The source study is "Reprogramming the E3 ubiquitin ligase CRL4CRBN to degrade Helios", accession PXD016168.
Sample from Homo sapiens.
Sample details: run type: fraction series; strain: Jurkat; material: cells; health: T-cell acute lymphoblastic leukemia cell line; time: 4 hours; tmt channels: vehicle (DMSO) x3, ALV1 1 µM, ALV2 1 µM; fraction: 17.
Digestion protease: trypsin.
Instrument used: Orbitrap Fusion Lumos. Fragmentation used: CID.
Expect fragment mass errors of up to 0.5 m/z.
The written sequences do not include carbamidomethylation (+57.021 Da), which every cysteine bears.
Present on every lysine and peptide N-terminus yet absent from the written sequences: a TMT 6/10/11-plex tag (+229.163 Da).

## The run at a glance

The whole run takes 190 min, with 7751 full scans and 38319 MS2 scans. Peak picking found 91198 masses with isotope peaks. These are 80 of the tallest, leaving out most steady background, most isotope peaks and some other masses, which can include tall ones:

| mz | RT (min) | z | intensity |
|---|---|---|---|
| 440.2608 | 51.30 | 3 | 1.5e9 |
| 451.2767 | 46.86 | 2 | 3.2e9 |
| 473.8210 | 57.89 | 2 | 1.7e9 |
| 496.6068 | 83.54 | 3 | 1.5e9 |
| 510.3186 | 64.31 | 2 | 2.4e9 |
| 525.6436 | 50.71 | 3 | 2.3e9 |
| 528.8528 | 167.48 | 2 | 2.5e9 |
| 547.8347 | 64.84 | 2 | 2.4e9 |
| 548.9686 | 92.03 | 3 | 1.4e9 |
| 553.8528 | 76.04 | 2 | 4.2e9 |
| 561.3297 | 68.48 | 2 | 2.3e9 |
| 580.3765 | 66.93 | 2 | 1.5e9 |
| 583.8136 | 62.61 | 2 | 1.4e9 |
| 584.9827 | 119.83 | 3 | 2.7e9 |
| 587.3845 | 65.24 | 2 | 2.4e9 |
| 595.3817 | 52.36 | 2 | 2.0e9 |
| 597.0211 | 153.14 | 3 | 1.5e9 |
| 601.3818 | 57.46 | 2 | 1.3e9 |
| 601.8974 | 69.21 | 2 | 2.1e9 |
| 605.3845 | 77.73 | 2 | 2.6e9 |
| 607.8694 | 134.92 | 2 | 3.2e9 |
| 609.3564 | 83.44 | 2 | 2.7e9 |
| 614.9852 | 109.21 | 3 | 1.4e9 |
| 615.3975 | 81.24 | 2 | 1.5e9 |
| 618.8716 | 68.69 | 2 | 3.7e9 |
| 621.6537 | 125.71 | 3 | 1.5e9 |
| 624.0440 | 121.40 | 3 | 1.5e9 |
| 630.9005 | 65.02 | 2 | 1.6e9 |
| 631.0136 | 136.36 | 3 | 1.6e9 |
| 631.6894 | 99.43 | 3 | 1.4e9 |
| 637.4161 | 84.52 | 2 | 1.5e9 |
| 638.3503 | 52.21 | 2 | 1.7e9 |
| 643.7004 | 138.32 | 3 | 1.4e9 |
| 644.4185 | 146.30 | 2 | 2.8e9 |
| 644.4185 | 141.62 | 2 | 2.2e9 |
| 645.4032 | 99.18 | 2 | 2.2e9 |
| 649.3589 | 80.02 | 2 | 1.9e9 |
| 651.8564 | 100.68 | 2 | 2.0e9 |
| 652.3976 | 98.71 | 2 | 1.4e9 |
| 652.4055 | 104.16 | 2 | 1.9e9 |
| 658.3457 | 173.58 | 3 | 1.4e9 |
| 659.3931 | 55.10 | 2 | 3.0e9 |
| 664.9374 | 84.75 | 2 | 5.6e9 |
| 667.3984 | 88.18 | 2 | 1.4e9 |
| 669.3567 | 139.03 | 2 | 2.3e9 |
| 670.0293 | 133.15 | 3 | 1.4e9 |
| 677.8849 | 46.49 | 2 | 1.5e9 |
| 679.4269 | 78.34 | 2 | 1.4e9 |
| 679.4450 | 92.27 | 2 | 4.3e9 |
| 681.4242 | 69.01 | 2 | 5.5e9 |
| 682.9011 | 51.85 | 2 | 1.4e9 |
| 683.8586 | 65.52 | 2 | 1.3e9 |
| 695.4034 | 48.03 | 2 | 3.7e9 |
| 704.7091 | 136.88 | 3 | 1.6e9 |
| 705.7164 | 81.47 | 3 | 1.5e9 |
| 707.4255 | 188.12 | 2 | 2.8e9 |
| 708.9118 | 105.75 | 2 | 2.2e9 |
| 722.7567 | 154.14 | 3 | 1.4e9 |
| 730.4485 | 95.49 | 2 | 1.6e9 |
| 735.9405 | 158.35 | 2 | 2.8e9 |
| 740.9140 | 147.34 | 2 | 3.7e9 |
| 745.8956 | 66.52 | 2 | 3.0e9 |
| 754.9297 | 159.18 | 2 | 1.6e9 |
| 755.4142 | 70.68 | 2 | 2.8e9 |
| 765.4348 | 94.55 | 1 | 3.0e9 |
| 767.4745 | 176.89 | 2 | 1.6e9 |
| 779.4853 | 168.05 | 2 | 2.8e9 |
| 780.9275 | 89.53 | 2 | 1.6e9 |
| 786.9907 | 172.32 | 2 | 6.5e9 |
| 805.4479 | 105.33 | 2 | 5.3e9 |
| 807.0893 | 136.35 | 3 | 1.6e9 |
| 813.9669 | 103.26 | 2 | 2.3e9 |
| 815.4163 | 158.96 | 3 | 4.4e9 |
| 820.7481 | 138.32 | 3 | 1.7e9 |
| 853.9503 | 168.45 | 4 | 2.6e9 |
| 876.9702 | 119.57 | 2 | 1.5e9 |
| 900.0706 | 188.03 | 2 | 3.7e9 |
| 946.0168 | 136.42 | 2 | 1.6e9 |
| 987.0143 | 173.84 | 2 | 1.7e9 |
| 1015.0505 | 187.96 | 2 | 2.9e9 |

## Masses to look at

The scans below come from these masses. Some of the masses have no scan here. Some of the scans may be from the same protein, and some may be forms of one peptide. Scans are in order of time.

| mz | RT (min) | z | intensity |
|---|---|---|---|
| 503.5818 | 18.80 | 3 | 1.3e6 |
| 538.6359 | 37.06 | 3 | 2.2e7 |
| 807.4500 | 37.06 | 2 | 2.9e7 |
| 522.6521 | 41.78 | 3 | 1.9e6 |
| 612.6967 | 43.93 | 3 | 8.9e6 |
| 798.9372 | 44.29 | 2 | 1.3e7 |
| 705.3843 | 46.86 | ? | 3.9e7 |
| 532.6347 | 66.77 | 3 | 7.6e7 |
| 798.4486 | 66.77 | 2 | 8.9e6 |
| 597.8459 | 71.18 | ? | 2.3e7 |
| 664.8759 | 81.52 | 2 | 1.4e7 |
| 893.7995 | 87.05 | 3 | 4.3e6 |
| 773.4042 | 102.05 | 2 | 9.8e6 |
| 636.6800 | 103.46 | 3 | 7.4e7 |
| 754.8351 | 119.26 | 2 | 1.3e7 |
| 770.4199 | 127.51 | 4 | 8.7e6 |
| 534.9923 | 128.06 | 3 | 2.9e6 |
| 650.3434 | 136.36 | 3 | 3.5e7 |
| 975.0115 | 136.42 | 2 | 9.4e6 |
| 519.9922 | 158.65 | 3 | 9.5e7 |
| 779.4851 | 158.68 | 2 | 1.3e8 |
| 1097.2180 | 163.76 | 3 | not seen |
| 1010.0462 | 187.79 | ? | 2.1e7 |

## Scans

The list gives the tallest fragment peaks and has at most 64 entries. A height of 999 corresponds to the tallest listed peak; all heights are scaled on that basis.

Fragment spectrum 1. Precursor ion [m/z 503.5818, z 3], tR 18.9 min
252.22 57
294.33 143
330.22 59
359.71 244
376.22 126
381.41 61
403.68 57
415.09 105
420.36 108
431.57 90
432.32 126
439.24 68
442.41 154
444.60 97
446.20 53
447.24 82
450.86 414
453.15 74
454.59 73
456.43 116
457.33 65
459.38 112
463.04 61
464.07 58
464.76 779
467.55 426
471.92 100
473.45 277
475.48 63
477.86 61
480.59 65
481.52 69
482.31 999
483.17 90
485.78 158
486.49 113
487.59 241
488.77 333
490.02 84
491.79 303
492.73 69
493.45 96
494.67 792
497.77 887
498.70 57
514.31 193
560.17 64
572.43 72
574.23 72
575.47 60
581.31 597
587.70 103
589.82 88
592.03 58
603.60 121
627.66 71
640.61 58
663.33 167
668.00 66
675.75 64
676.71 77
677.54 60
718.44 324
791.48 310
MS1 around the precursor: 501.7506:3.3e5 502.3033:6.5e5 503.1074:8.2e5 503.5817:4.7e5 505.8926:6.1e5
Assigned peaks: {"y3": 482.31, "y4": 581.31, "y5": 718.44, "y5++": 359.71, "y9++": 589.82, "b2": 432.32, "b4": 663.33, "b5": 791.48, "b6++": 464.76, "b7++": 514.31, "b9++": 668.00, "prec-H2O+++": 497.77, "y3 M+1": 483.17}
Proposed peptides:
* TTACQHVFCR: 99%
From: E3 ubiquitin-protein ligase RNF138 (RNF138, Q8WVD3)

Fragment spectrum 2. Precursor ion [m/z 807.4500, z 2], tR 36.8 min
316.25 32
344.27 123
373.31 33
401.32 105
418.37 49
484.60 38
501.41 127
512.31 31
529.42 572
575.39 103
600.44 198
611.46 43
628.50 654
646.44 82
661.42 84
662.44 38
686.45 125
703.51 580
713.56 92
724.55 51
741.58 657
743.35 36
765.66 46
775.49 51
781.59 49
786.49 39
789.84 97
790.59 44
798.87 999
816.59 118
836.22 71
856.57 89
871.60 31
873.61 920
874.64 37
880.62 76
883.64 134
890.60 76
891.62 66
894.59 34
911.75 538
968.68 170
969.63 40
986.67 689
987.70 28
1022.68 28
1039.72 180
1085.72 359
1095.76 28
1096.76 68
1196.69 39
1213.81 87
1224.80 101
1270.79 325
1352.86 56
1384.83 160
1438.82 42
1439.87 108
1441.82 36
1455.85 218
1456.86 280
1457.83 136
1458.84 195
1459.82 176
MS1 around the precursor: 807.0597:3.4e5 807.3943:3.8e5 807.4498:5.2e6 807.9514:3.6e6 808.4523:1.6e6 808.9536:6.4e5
Assigned peaks: {"y5": 575.39, "y6": 646.44, "y7": 703.51, "y8": 816.59, "y9": 873.61, "y10": 986.67, "y11": 1085.72, "y12": 1213.81, "y13": 1270.79, "b1": 344.27, "b2": 401.32, "b3": 529.42, "b4": 628.50, "b5": 741.58, "b7": 911.75, "b8": 968.68, "b9": 1039.72, "b10": 1096.76, "b11": 1224.80, "b12": 1352.86, "b13": 1439.87, "y7-NH3": 686.45, "y9-NH3": 856.57, "b3-NH3": 512.31, "b4-NH3": 611.46, "b5-NH3": 724.55, "b6-NH3": 781.59, "b7-NH3": 894.59, "b9-NH3": 1022.68, "a1": 316.25, "a4": 600.44, "a5": 713.56, "a7": 883.64, "a3 or y4-NH3": 501.41, "prec-H2O++": 798.87, "y9 M+1": 874.64, "y10 M+1": 987.70}
Proposed peptides:
* NGQVIGIGAGQQSR: 99%
From: Bifunctional purine biosynthesis protein ATIC (ATIC, P31939)

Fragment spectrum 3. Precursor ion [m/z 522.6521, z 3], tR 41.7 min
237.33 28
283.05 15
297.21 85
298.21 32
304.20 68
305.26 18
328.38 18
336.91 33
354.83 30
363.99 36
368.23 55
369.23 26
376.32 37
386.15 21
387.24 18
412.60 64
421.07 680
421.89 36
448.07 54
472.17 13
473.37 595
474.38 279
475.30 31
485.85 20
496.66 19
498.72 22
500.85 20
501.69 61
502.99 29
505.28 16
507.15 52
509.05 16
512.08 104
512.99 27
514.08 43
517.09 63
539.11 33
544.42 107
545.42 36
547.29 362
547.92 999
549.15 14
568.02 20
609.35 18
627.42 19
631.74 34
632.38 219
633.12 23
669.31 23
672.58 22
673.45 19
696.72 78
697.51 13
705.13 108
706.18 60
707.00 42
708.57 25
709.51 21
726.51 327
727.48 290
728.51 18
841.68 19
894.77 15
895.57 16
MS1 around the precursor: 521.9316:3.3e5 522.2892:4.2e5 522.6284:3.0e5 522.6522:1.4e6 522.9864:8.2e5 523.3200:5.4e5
Assigned peaks: {"y1": 376.32, "y2": 473.37, "y3": 544.42, "y4": 672.58, "y6++": 421.07, "y8++": 514.08, "b6": 726.51, "b9++": 512.08, "b10++": 547.29, "y3 M+1": 545.42}
Proposed peptides:
* AAPASVPAQAPK: 99%
From: Large ribosomal subunit protein eL29 (RPL29, P47914)

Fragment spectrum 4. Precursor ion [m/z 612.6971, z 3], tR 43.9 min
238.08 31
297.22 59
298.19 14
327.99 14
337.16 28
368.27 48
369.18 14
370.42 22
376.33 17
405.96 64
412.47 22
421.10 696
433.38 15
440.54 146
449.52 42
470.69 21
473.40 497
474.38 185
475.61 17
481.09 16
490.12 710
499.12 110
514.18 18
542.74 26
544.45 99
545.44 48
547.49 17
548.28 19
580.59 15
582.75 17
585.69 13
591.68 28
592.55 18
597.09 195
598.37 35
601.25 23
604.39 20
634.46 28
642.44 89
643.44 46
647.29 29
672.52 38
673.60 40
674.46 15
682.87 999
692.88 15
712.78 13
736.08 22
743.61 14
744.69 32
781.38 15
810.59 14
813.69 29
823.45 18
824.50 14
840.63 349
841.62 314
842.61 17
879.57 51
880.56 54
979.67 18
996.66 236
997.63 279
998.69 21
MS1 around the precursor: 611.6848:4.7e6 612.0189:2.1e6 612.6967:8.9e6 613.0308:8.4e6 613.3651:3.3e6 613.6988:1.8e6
Relative to scan 3, this peptide measures about 270.13 Da heavier. Shared peaks include scan 3's y2, y3, y4 and y6++. Shifted by that mass: that scan's b6 to 996.66 (b9 here).
Assigned peaks: {"y2": 473.40, "y3": 544.45, "y4": 672.52, "y6": 840.63, "y6++": 421.10, "b5": 642.44, "b7++": 405.96, "b8++": 449.52, "b9": 996.66, "b9++": 499.12, "b13++": 682.87, "b8-H2O": 879.57, "b8-NH3": 880.56, "b8-H2O++": 440.54, "b9-H2O++": 490.12, "b13-H2O++": 673.60, "y2 M+1": 474.38, "y3 M+1": 545.44, "b5 M+1": 643.44}
Proposed peptides:
* AQAAAPASVPAQAPK: 99%
From: Large ribosomal subunit protein eL29 (RPL29, P47914)

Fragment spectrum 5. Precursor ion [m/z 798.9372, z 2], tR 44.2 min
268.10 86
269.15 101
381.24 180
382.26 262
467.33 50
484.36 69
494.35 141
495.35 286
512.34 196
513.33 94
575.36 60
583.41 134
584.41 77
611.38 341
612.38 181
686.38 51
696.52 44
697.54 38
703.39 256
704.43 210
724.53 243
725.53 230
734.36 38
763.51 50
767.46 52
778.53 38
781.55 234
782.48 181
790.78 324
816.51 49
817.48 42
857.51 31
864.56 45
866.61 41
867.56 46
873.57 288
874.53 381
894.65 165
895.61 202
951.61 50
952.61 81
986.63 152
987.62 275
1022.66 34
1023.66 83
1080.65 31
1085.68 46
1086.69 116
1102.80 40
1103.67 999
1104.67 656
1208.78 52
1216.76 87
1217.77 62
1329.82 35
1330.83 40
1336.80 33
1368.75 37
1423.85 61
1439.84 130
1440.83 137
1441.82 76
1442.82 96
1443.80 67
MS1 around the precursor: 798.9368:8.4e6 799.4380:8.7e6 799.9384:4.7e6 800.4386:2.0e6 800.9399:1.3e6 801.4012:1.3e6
Relative to scan 2, this peptide measures about 17.03 Da lighter. The peaks in common include that scan's y5, y7, y8, y9, y10 and y11. Moved by the same mass: scan 2's b3 to 512.34, b4 to 611.38, b5 to 724.53, b7 to 894.65, b8 to 951.61.
Assigned peaks: {"y5": 575.36, "y7": 703.39, "y8": 816.51, "y9": 873.57, "y10": 986.63, "y11": 1085.68, "b3": 512.34, "b4": 611.38, "b5": 724.53, "b6": 781.55, "b7": 894.65, "b8": 951.61, "b9": 1022.66, "y7-NH3": 686.38, "b3-H2O": 494.35, "b3-NH3": 495.35, "b6-H2O": 763.51, "a3": 484.36, "a4": 583.41, "a5": 696.52, "a7": 866.61, "b4 M+1": 612.38}
Proposed peptides:
* N[-17.0265]GQVIGIGAGQQSR: 60%
* NGQ[-17.0265]VIGIGAGQQSR: 15%
* something unlisted: 25%
The fragments leave the site open.
From: Bifunctional purine biosynthesis protein ATIC (ATIC, P31939), if the peptide is right

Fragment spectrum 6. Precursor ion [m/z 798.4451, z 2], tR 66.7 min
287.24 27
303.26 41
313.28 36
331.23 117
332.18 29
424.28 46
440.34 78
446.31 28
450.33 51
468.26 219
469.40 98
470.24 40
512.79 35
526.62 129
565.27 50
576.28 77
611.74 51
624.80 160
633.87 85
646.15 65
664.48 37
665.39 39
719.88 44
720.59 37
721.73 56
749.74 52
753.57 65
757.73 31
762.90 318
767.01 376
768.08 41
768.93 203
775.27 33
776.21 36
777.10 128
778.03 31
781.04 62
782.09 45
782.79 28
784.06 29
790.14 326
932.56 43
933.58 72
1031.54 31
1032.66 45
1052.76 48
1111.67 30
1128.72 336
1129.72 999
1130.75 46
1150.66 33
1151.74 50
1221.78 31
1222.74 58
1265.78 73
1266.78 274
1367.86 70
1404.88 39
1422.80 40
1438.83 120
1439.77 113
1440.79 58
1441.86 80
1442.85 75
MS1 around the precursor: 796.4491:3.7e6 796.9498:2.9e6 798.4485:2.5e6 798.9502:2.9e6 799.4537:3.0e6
Assigned peaks: {"y4": 446.31, "y8": 932.56, "y9": 1031.54, "y10": 1128.72, "y11": 1265.78, "b1": 331.23, "b2": 468.26, "b4": 664.48, "b7++": 526.62, "b8": 1150.66, "b9": 1221.78, "y10-NH3": 1111.67, "b2-H2O": 450.33, "b11-NH3": 1404.88, "a1": 303.26, "a2": 440.34}
Proposed peptides:
* THPVCNLVASLR: 98%
From: Ubiquitin conjugation factor E4 B (UBE4B, O95155)

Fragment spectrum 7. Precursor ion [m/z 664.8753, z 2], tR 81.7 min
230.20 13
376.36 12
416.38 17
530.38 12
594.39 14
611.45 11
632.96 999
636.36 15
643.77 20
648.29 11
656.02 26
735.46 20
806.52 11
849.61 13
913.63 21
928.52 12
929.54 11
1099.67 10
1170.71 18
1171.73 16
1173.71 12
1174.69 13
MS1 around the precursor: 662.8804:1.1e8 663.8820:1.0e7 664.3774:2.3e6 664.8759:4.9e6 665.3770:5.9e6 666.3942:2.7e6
Assigned peaks: {"y1": 376.36, "y3": 594.39, "y6": 913.63, "b3": 636.36, "b4": 735.46, "b5": 806.52, "prec-H2O++": 656.02}
Proposed peptides:
* WGYVAM[+15.9949]K: 90%
From: Sterol O-acyltransferase 1 (SOAT1, P35610)

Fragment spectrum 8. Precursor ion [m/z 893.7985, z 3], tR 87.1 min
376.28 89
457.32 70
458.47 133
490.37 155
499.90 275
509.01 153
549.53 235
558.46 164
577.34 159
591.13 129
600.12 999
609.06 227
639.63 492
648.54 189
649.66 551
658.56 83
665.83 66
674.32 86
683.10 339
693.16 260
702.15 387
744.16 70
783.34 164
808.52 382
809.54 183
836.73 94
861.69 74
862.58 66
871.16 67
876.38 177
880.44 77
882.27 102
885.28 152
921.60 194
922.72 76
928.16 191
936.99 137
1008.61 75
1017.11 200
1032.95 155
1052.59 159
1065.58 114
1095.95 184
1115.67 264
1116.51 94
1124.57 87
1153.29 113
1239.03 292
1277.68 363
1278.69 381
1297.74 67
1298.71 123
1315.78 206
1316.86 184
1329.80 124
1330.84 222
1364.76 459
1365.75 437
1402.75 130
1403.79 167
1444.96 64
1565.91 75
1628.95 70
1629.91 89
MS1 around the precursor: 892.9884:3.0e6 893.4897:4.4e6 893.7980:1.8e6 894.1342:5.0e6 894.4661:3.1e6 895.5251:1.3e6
Assigned peaks: {"y1": 376.28, "y3": 490.37, "y4": 577.34, "y5": 648.54, "y6": 808.52, "y7": 921.60, "y8": 1008.61, "y9": 1065.58, "y10++": 591.13, "y11": 1277.68, "y11++": 639.63, "y12": 1364.76, "y12++": 683.10, "b6++": 458.47, "b7++": 509.01, "b8": 1115.67, "b8++": 558.46, "b9++": 609.06, "b10": 1315.78, "b10++": 658.56, "b11": 1402.75, "b11++": 702.15, "b14++": 836.73, "b15++": 880.44, "b16++": 936.99, "b19++": 1095.95, "b10-H2O": 1297.74, "b10-NH3": 1298.71, "b11-H2O++": 693.16, "b15-H2O++": 871.16, "y6 M+1": 809.54, "y7 M+1": 922.72, "b8 M+1": 1116.51, "b10 M+1": 1316.86, "y12 M+1": 1365.75}
Proposed peptides:
* HTGYLNTVTVSPDGSLCASGGK: 99%
From: Small ribosomal subunit protein RACK1 (RACK1, P63244)

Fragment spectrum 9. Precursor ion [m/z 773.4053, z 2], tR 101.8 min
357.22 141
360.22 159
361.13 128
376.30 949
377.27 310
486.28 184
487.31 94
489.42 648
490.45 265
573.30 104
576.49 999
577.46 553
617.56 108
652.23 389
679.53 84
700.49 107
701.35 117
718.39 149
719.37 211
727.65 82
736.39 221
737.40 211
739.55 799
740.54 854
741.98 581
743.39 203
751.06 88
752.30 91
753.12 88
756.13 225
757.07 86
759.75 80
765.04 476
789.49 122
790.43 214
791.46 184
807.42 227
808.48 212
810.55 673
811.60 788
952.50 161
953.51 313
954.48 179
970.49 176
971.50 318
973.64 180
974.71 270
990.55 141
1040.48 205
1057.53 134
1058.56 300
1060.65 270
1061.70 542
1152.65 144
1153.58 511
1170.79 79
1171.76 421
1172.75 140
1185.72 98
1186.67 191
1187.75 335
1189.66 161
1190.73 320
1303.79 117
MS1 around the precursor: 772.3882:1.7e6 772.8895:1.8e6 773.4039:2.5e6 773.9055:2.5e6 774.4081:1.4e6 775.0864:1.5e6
Assigned peaks: -
Proposed peptides: no confident match

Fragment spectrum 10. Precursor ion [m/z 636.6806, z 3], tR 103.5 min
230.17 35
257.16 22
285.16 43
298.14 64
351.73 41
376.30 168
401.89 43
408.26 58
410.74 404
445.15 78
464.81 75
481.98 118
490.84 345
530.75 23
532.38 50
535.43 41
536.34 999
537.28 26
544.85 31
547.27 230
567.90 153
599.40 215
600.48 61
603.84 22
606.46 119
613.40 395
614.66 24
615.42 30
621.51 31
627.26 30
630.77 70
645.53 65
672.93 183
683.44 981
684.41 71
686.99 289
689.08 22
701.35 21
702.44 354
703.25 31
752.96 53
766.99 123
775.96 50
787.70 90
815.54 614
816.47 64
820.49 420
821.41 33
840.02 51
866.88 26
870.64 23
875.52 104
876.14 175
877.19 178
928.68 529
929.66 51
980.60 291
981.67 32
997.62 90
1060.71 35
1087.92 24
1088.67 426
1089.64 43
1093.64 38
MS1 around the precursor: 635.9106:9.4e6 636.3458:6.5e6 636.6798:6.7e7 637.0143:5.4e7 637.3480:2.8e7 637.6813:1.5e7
Assigned peaks: {"y1": 376.30, "y2": 536.34, "y3": 683.44, "y4": 820.49, "y4++": 410.74, "y5": 980.60, "y5++": 490.84, "y6": 1093.64, "y6++": 547.27, "y7++": 603.84, "y9++": 689.08, "b3": 532.38, "b4": 645.53, "b5": 702.44, "b6": 815.54, "b6++": 408.26, "b7": 928.68, "b7++": 464.81, "b8": 1088.67, "b8++": 544.85, "b9++": 613.40, "b10++": 686.99, "b11++": 766.99, "y11-H2O++": 787.70, "y2 M+1": 537.28, "b5 M+1": 703.25, "b6 M+1": 816.47, "y4 M+1": 821.41, "b7 M+1": 929.66, "y5 M+1": 981.67, "b8 M+1": 1089.64}
Proposed peptides:
* SQSLGIICHFCK: 99%
From: Zinc finger MYM-type protein 2 (ZMYM2, Q9UBW7)

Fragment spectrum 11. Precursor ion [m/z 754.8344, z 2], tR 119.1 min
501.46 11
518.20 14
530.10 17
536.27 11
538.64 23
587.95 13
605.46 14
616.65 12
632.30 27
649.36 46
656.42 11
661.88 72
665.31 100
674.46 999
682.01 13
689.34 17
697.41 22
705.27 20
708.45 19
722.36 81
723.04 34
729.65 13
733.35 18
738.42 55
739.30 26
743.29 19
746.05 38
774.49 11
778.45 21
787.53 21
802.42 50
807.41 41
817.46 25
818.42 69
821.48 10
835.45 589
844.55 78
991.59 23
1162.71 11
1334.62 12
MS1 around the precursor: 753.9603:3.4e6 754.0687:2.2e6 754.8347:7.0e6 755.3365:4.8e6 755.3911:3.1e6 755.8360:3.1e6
Assigned peaks: -
Proposed peptides: unidentified

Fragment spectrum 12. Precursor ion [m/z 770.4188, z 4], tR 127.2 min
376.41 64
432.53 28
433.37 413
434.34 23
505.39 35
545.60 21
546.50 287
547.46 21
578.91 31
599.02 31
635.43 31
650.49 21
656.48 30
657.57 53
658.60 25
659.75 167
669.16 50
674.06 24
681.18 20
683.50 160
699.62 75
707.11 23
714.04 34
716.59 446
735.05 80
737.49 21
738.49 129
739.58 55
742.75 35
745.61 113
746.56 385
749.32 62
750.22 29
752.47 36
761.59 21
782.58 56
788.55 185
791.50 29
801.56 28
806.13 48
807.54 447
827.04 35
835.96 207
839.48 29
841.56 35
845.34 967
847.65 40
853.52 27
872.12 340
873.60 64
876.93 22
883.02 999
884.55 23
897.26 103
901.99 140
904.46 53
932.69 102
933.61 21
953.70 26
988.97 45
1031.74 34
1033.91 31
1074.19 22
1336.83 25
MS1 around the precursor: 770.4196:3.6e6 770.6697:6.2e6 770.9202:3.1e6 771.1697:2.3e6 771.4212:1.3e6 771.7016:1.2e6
Assigned peaks: {"y1": 376.41, "y2": 433.37, "y3": 546.50, "y5": 716.59, "y7": 932.69, "y8": 1031.74, "y11": 1336.83, "y11++": 669.16, "y12++": 847.65, "y13++": 897.26, "y14++": 953.70, "y15++": 1033.91, "b4": 752.47, "b5": 853.52, "b10++": 872.12, "b14++": 1074.19, "b15+++": 745.61, "b16+++": 788.55, "b17+++": 807.54, "b18+++": 845.34, "b19+++": 883.02, "b12+++ or y4": 659.75, "b13+++ or y15-H2O+++": 683.50, "y2 M+1": 434.34, "y3 M+1": 547.46, "y7 M+1": 933.61}
Proposed peptides:
* FTNCTCCIVKPHAVSEGLLGK: 99%
From: Nucleoside diphosphate kinase homolog 7 (NME7, Q9Y5B8)

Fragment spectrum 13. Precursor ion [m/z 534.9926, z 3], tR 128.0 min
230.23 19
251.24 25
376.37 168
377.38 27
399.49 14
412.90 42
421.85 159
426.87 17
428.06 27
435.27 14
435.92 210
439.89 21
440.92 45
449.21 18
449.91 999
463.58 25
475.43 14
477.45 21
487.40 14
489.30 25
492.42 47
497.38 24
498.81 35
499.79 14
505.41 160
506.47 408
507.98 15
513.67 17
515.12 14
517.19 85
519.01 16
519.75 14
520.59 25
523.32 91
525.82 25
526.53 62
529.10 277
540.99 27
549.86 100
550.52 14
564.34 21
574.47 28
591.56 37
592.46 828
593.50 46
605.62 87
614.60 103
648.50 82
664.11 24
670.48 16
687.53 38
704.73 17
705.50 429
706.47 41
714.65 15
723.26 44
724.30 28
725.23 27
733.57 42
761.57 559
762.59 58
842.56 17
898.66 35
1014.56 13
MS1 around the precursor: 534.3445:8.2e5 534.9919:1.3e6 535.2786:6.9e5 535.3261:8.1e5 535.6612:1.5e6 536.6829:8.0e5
Assigned peaks: {"y1": 376.37, "y2": 505.41, "y3": 592.46, "y4": 705.50, "y5": 842.56, "y5++": 421.85, "b3": 591.56, "b4": 648.50, "b5": 761.57, "b6": 898.66, "b6++": 449.91, "b7++": 506.47, "b8++": 549.86, "b9++": 614.60, "y4-H2O": 687.53, "b6-H2O++": 440.92, "b8-H2O++": 540.99, "b9-H2O++": 605.62, "prec-H2O+++": 529.10, "y1 M+1": 377.38, "y3 M+1": 593.50, "y4 M+1": 706.47, "b5 M+1": 762.59}
Proposed peptides:
* TLFGLHLSQ[+0.9840]K: 99%
From: Bifunctional purine biosynthesis protein ATIC (ATIC, P31939)

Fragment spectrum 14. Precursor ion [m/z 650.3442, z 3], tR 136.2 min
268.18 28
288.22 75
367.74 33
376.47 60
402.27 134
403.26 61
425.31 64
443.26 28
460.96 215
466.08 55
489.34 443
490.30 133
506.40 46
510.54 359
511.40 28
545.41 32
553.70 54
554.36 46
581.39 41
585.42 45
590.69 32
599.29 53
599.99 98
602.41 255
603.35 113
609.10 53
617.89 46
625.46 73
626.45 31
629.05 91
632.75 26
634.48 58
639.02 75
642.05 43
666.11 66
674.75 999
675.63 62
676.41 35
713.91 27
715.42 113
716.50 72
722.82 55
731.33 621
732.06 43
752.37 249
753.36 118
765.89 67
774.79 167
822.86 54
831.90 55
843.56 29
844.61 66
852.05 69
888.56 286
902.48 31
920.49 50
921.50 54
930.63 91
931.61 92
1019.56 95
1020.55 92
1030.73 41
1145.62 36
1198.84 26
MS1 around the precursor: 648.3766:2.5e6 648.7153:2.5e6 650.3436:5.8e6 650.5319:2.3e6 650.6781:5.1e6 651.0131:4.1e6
Assigned peaks: {"y2": 288.22, "y3": 402.27, "y4": 489.34, "y5": 602.41, "y6": 715.42, "y7": 843.56, "y8": 930.63, "b4": 752.37, "b6": 920.49, "b6++": 460.96, "b7": 1019.56, "b7++": 510.54, "b9++": 617.89, "b10++": 674.75, "b11++": 731.33, "b12++": 774.79, "y5-NH3": 585.42, "b6-H2O": 902.48, "y4 M+1": 490.30, "y5 M+1": 603.35, "b4 M+1": 753.36}
Proposed peptides:
* M[+15.9949]CSQPAVSQLLSNIR: 99%
From: Ubiquitin conjugation factor E4 B (UBE4B, O95155)

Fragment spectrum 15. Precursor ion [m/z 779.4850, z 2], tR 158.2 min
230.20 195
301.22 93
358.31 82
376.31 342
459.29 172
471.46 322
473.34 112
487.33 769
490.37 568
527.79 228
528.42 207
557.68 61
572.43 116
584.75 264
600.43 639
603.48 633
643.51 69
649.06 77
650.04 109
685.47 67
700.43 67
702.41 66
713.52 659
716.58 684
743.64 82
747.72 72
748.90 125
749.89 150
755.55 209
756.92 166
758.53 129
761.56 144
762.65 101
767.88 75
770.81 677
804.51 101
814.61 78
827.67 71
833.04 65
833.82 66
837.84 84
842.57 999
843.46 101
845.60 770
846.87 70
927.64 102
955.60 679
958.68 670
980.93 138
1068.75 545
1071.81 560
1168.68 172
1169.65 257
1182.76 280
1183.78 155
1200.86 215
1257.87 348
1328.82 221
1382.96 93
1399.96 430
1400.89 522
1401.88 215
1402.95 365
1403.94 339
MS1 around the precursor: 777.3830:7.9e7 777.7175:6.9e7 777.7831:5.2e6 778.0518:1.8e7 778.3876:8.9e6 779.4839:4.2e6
Assigned peaks: {"y1": 376.31, "y2": 490.37, "y3": 603.48, "y4": 716.58, "y5": 845.60, "y6": 958.68, "y7": 1071.81, "y8": 1200.86, "y9": 1257.87, "b1": 301.22, "b2": 358.31, "b3": 487.33, "b4": 600.43, "b5": 713.52, "b6": 842.57, "b7": 955.60, "b8": 1068.75, "b9": 1182.76, "y2-NH3": 473.34, "y5-H2O": 827.67, "a3": 459.29, "a4": 572.43, "a5": 685.47, "a6": 814.61, "a7": 927.64, "prec-H2O++": 770.81, "b6 M+1": 843.46}
Proposed peptides:
* AGEIIEIINK: 99%
From: Nucleoside diphosphate kinase homolog 7 (NME7, Q9Y5B8)

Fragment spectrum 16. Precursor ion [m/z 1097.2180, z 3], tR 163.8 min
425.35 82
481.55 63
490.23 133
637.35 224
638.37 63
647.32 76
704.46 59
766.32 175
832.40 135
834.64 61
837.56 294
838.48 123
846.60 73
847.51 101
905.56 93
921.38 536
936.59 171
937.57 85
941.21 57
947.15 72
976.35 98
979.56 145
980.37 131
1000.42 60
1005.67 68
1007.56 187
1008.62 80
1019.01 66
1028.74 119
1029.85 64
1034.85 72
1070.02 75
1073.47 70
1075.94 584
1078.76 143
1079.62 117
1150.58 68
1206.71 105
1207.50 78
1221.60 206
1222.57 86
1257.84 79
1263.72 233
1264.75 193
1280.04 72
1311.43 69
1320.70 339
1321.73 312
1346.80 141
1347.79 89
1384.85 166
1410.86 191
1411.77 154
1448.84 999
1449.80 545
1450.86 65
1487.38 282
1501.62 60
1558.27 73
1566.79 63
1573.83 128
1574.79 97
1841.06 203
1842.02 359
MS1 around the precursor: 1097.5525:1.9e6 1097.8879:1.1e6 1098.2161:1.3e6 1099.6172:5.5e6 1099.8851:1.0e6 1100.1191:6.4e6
Assigned peaks: {"y3": 425.35, "y5": 637.35, "y6": 766.32, "y7": 837.56, "y8": 936.59, "y9": 1007.56, "y10": 1078.76, "y12": 1206.71, "y13": 1263.72, "y14": 1410.86, "y15": 1573.83, "y18": 1841.06, "y18++": 921.38, "y20++": 1034.85, "y26+++": 905.56, "b4": 647.32, "b5": 704.46, "b6": 832.40, "b7": 979.56, "b9": 1221.60, "b10": 1320.70, "b11": 1448.84, "b27++": 1501.62, "y19-H2O++": 976.35, "y5 M+1": 638.37, "y7 M+1": 838.48, "y8 M+1": 937.57, "y9 M+1": 1008.62, "y10 M+1": 1079.62, "b9 M+1": 1222.57, "y13 M+1": 1264.75, "y14 M+1": 1411.77, "b11 M+1": 1449.80, "y15 M+1": 1574.79}
Proposed peptides:
* VSCAGQM[+15.9949]LEVQPGLYFGGAAAVAEPDHLR picked at isotope +1: 98%
From: Dual specificity protein phosphatase 12 (DUSP12, Q9UNI6)

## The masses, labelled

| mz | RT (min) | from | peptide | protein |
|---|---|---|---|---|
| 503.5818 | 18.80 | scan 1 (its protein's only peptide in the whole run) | TTACQHVFCR | RNF138 (rests on one peptide) |
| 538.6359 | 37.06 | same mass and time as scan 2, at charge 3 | NGQVIGIGAGQQSR | ATIC |
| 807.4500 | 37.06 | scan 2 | NGQVIGIGAGQQSR | ATIC |
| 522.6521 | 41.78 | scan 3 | AAPASVPAQAPK | RPL29 |
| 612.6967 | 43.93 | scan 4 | AQAAAPASVPAQAPK | RPL29 |
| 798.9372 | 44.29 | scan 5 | N[-17.0265]GQVIGIGAGQQSR (uncertain) | ATIC, if the peptide is right |
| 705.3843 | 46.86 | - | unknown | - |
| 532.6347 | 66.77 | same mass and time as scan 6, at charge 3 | THPVCNLVASLR | UBE4B |
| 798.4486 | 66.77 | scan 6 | THPVCNLVASLR | UBE4B |
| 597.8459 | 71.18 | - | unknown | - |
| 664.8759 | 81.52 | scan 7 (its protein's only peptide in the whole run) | WGYVAM[+15.9949]K | SOAT1 (rests on one peptide) |
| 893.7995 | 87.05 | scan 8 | HTGYLNTVTVSPDGSLCASGGK | RACK1 |
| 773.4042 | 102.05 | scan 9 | unknown | - |
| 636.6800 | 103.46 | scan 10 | SQSLGIICHFCK | ZMYM2 |
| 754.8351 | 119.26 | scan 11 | unknown | - |
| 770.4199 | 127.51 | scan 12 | FTNCTCCIVKPHAVSEGLLGK | NME7 |
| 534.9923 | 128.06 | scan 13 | TLFGLHLSQ[+0.9840]K | ATIC |
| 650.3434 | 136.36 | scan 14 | M[+15.9949]CSQPAVSQLLSNIR | UBE4B |
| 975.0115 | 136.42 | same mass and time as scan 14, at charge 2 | M[+15.9949]CSQPAVSQLLSNIR | UBE4B |
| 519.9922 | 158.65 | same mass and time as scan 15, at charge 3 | AGEIIEIINK | NME7 |
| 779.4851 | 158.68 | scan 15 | AGEIIEIINK | NME7 |
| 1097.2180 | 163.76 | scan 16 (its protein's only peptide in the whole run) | VSCAGQM[+15.9949]LEVQPGLYFGGAAAVAEPDHLR picked at isotope +1 | DUSP12 (rests on one peptide) |
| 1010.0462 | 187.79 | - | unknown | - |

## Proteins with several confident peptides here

- Scans 2 and 13: 2 peptides of Bifunctional purine biosynthesis protein ATIC (ATIC, P31939). These scans cover residues 380-389 and 438-451 of its 592 residues. Scan 5 may belong here too.
- Scans 3 and 4: 2 peptides of Large ribosomal subunit protein eL29 (RPL29, P47914). These scans cover residues 135-149 of its 159 residues.
- Scans 6 and 14: 2 peptides of Ubiquitin conjugation factor E4 B (UBE4B, O95155). These scans cover residues 447-461 and 559-570 of its 1302 residues.
- Scans 12 and 15: 2 peptides of Nucleoside diphosphate kinase homolog 7 (NME7, Q9Y5B8). These scans cover residues 106-115 and 236-256 of its 376 residues.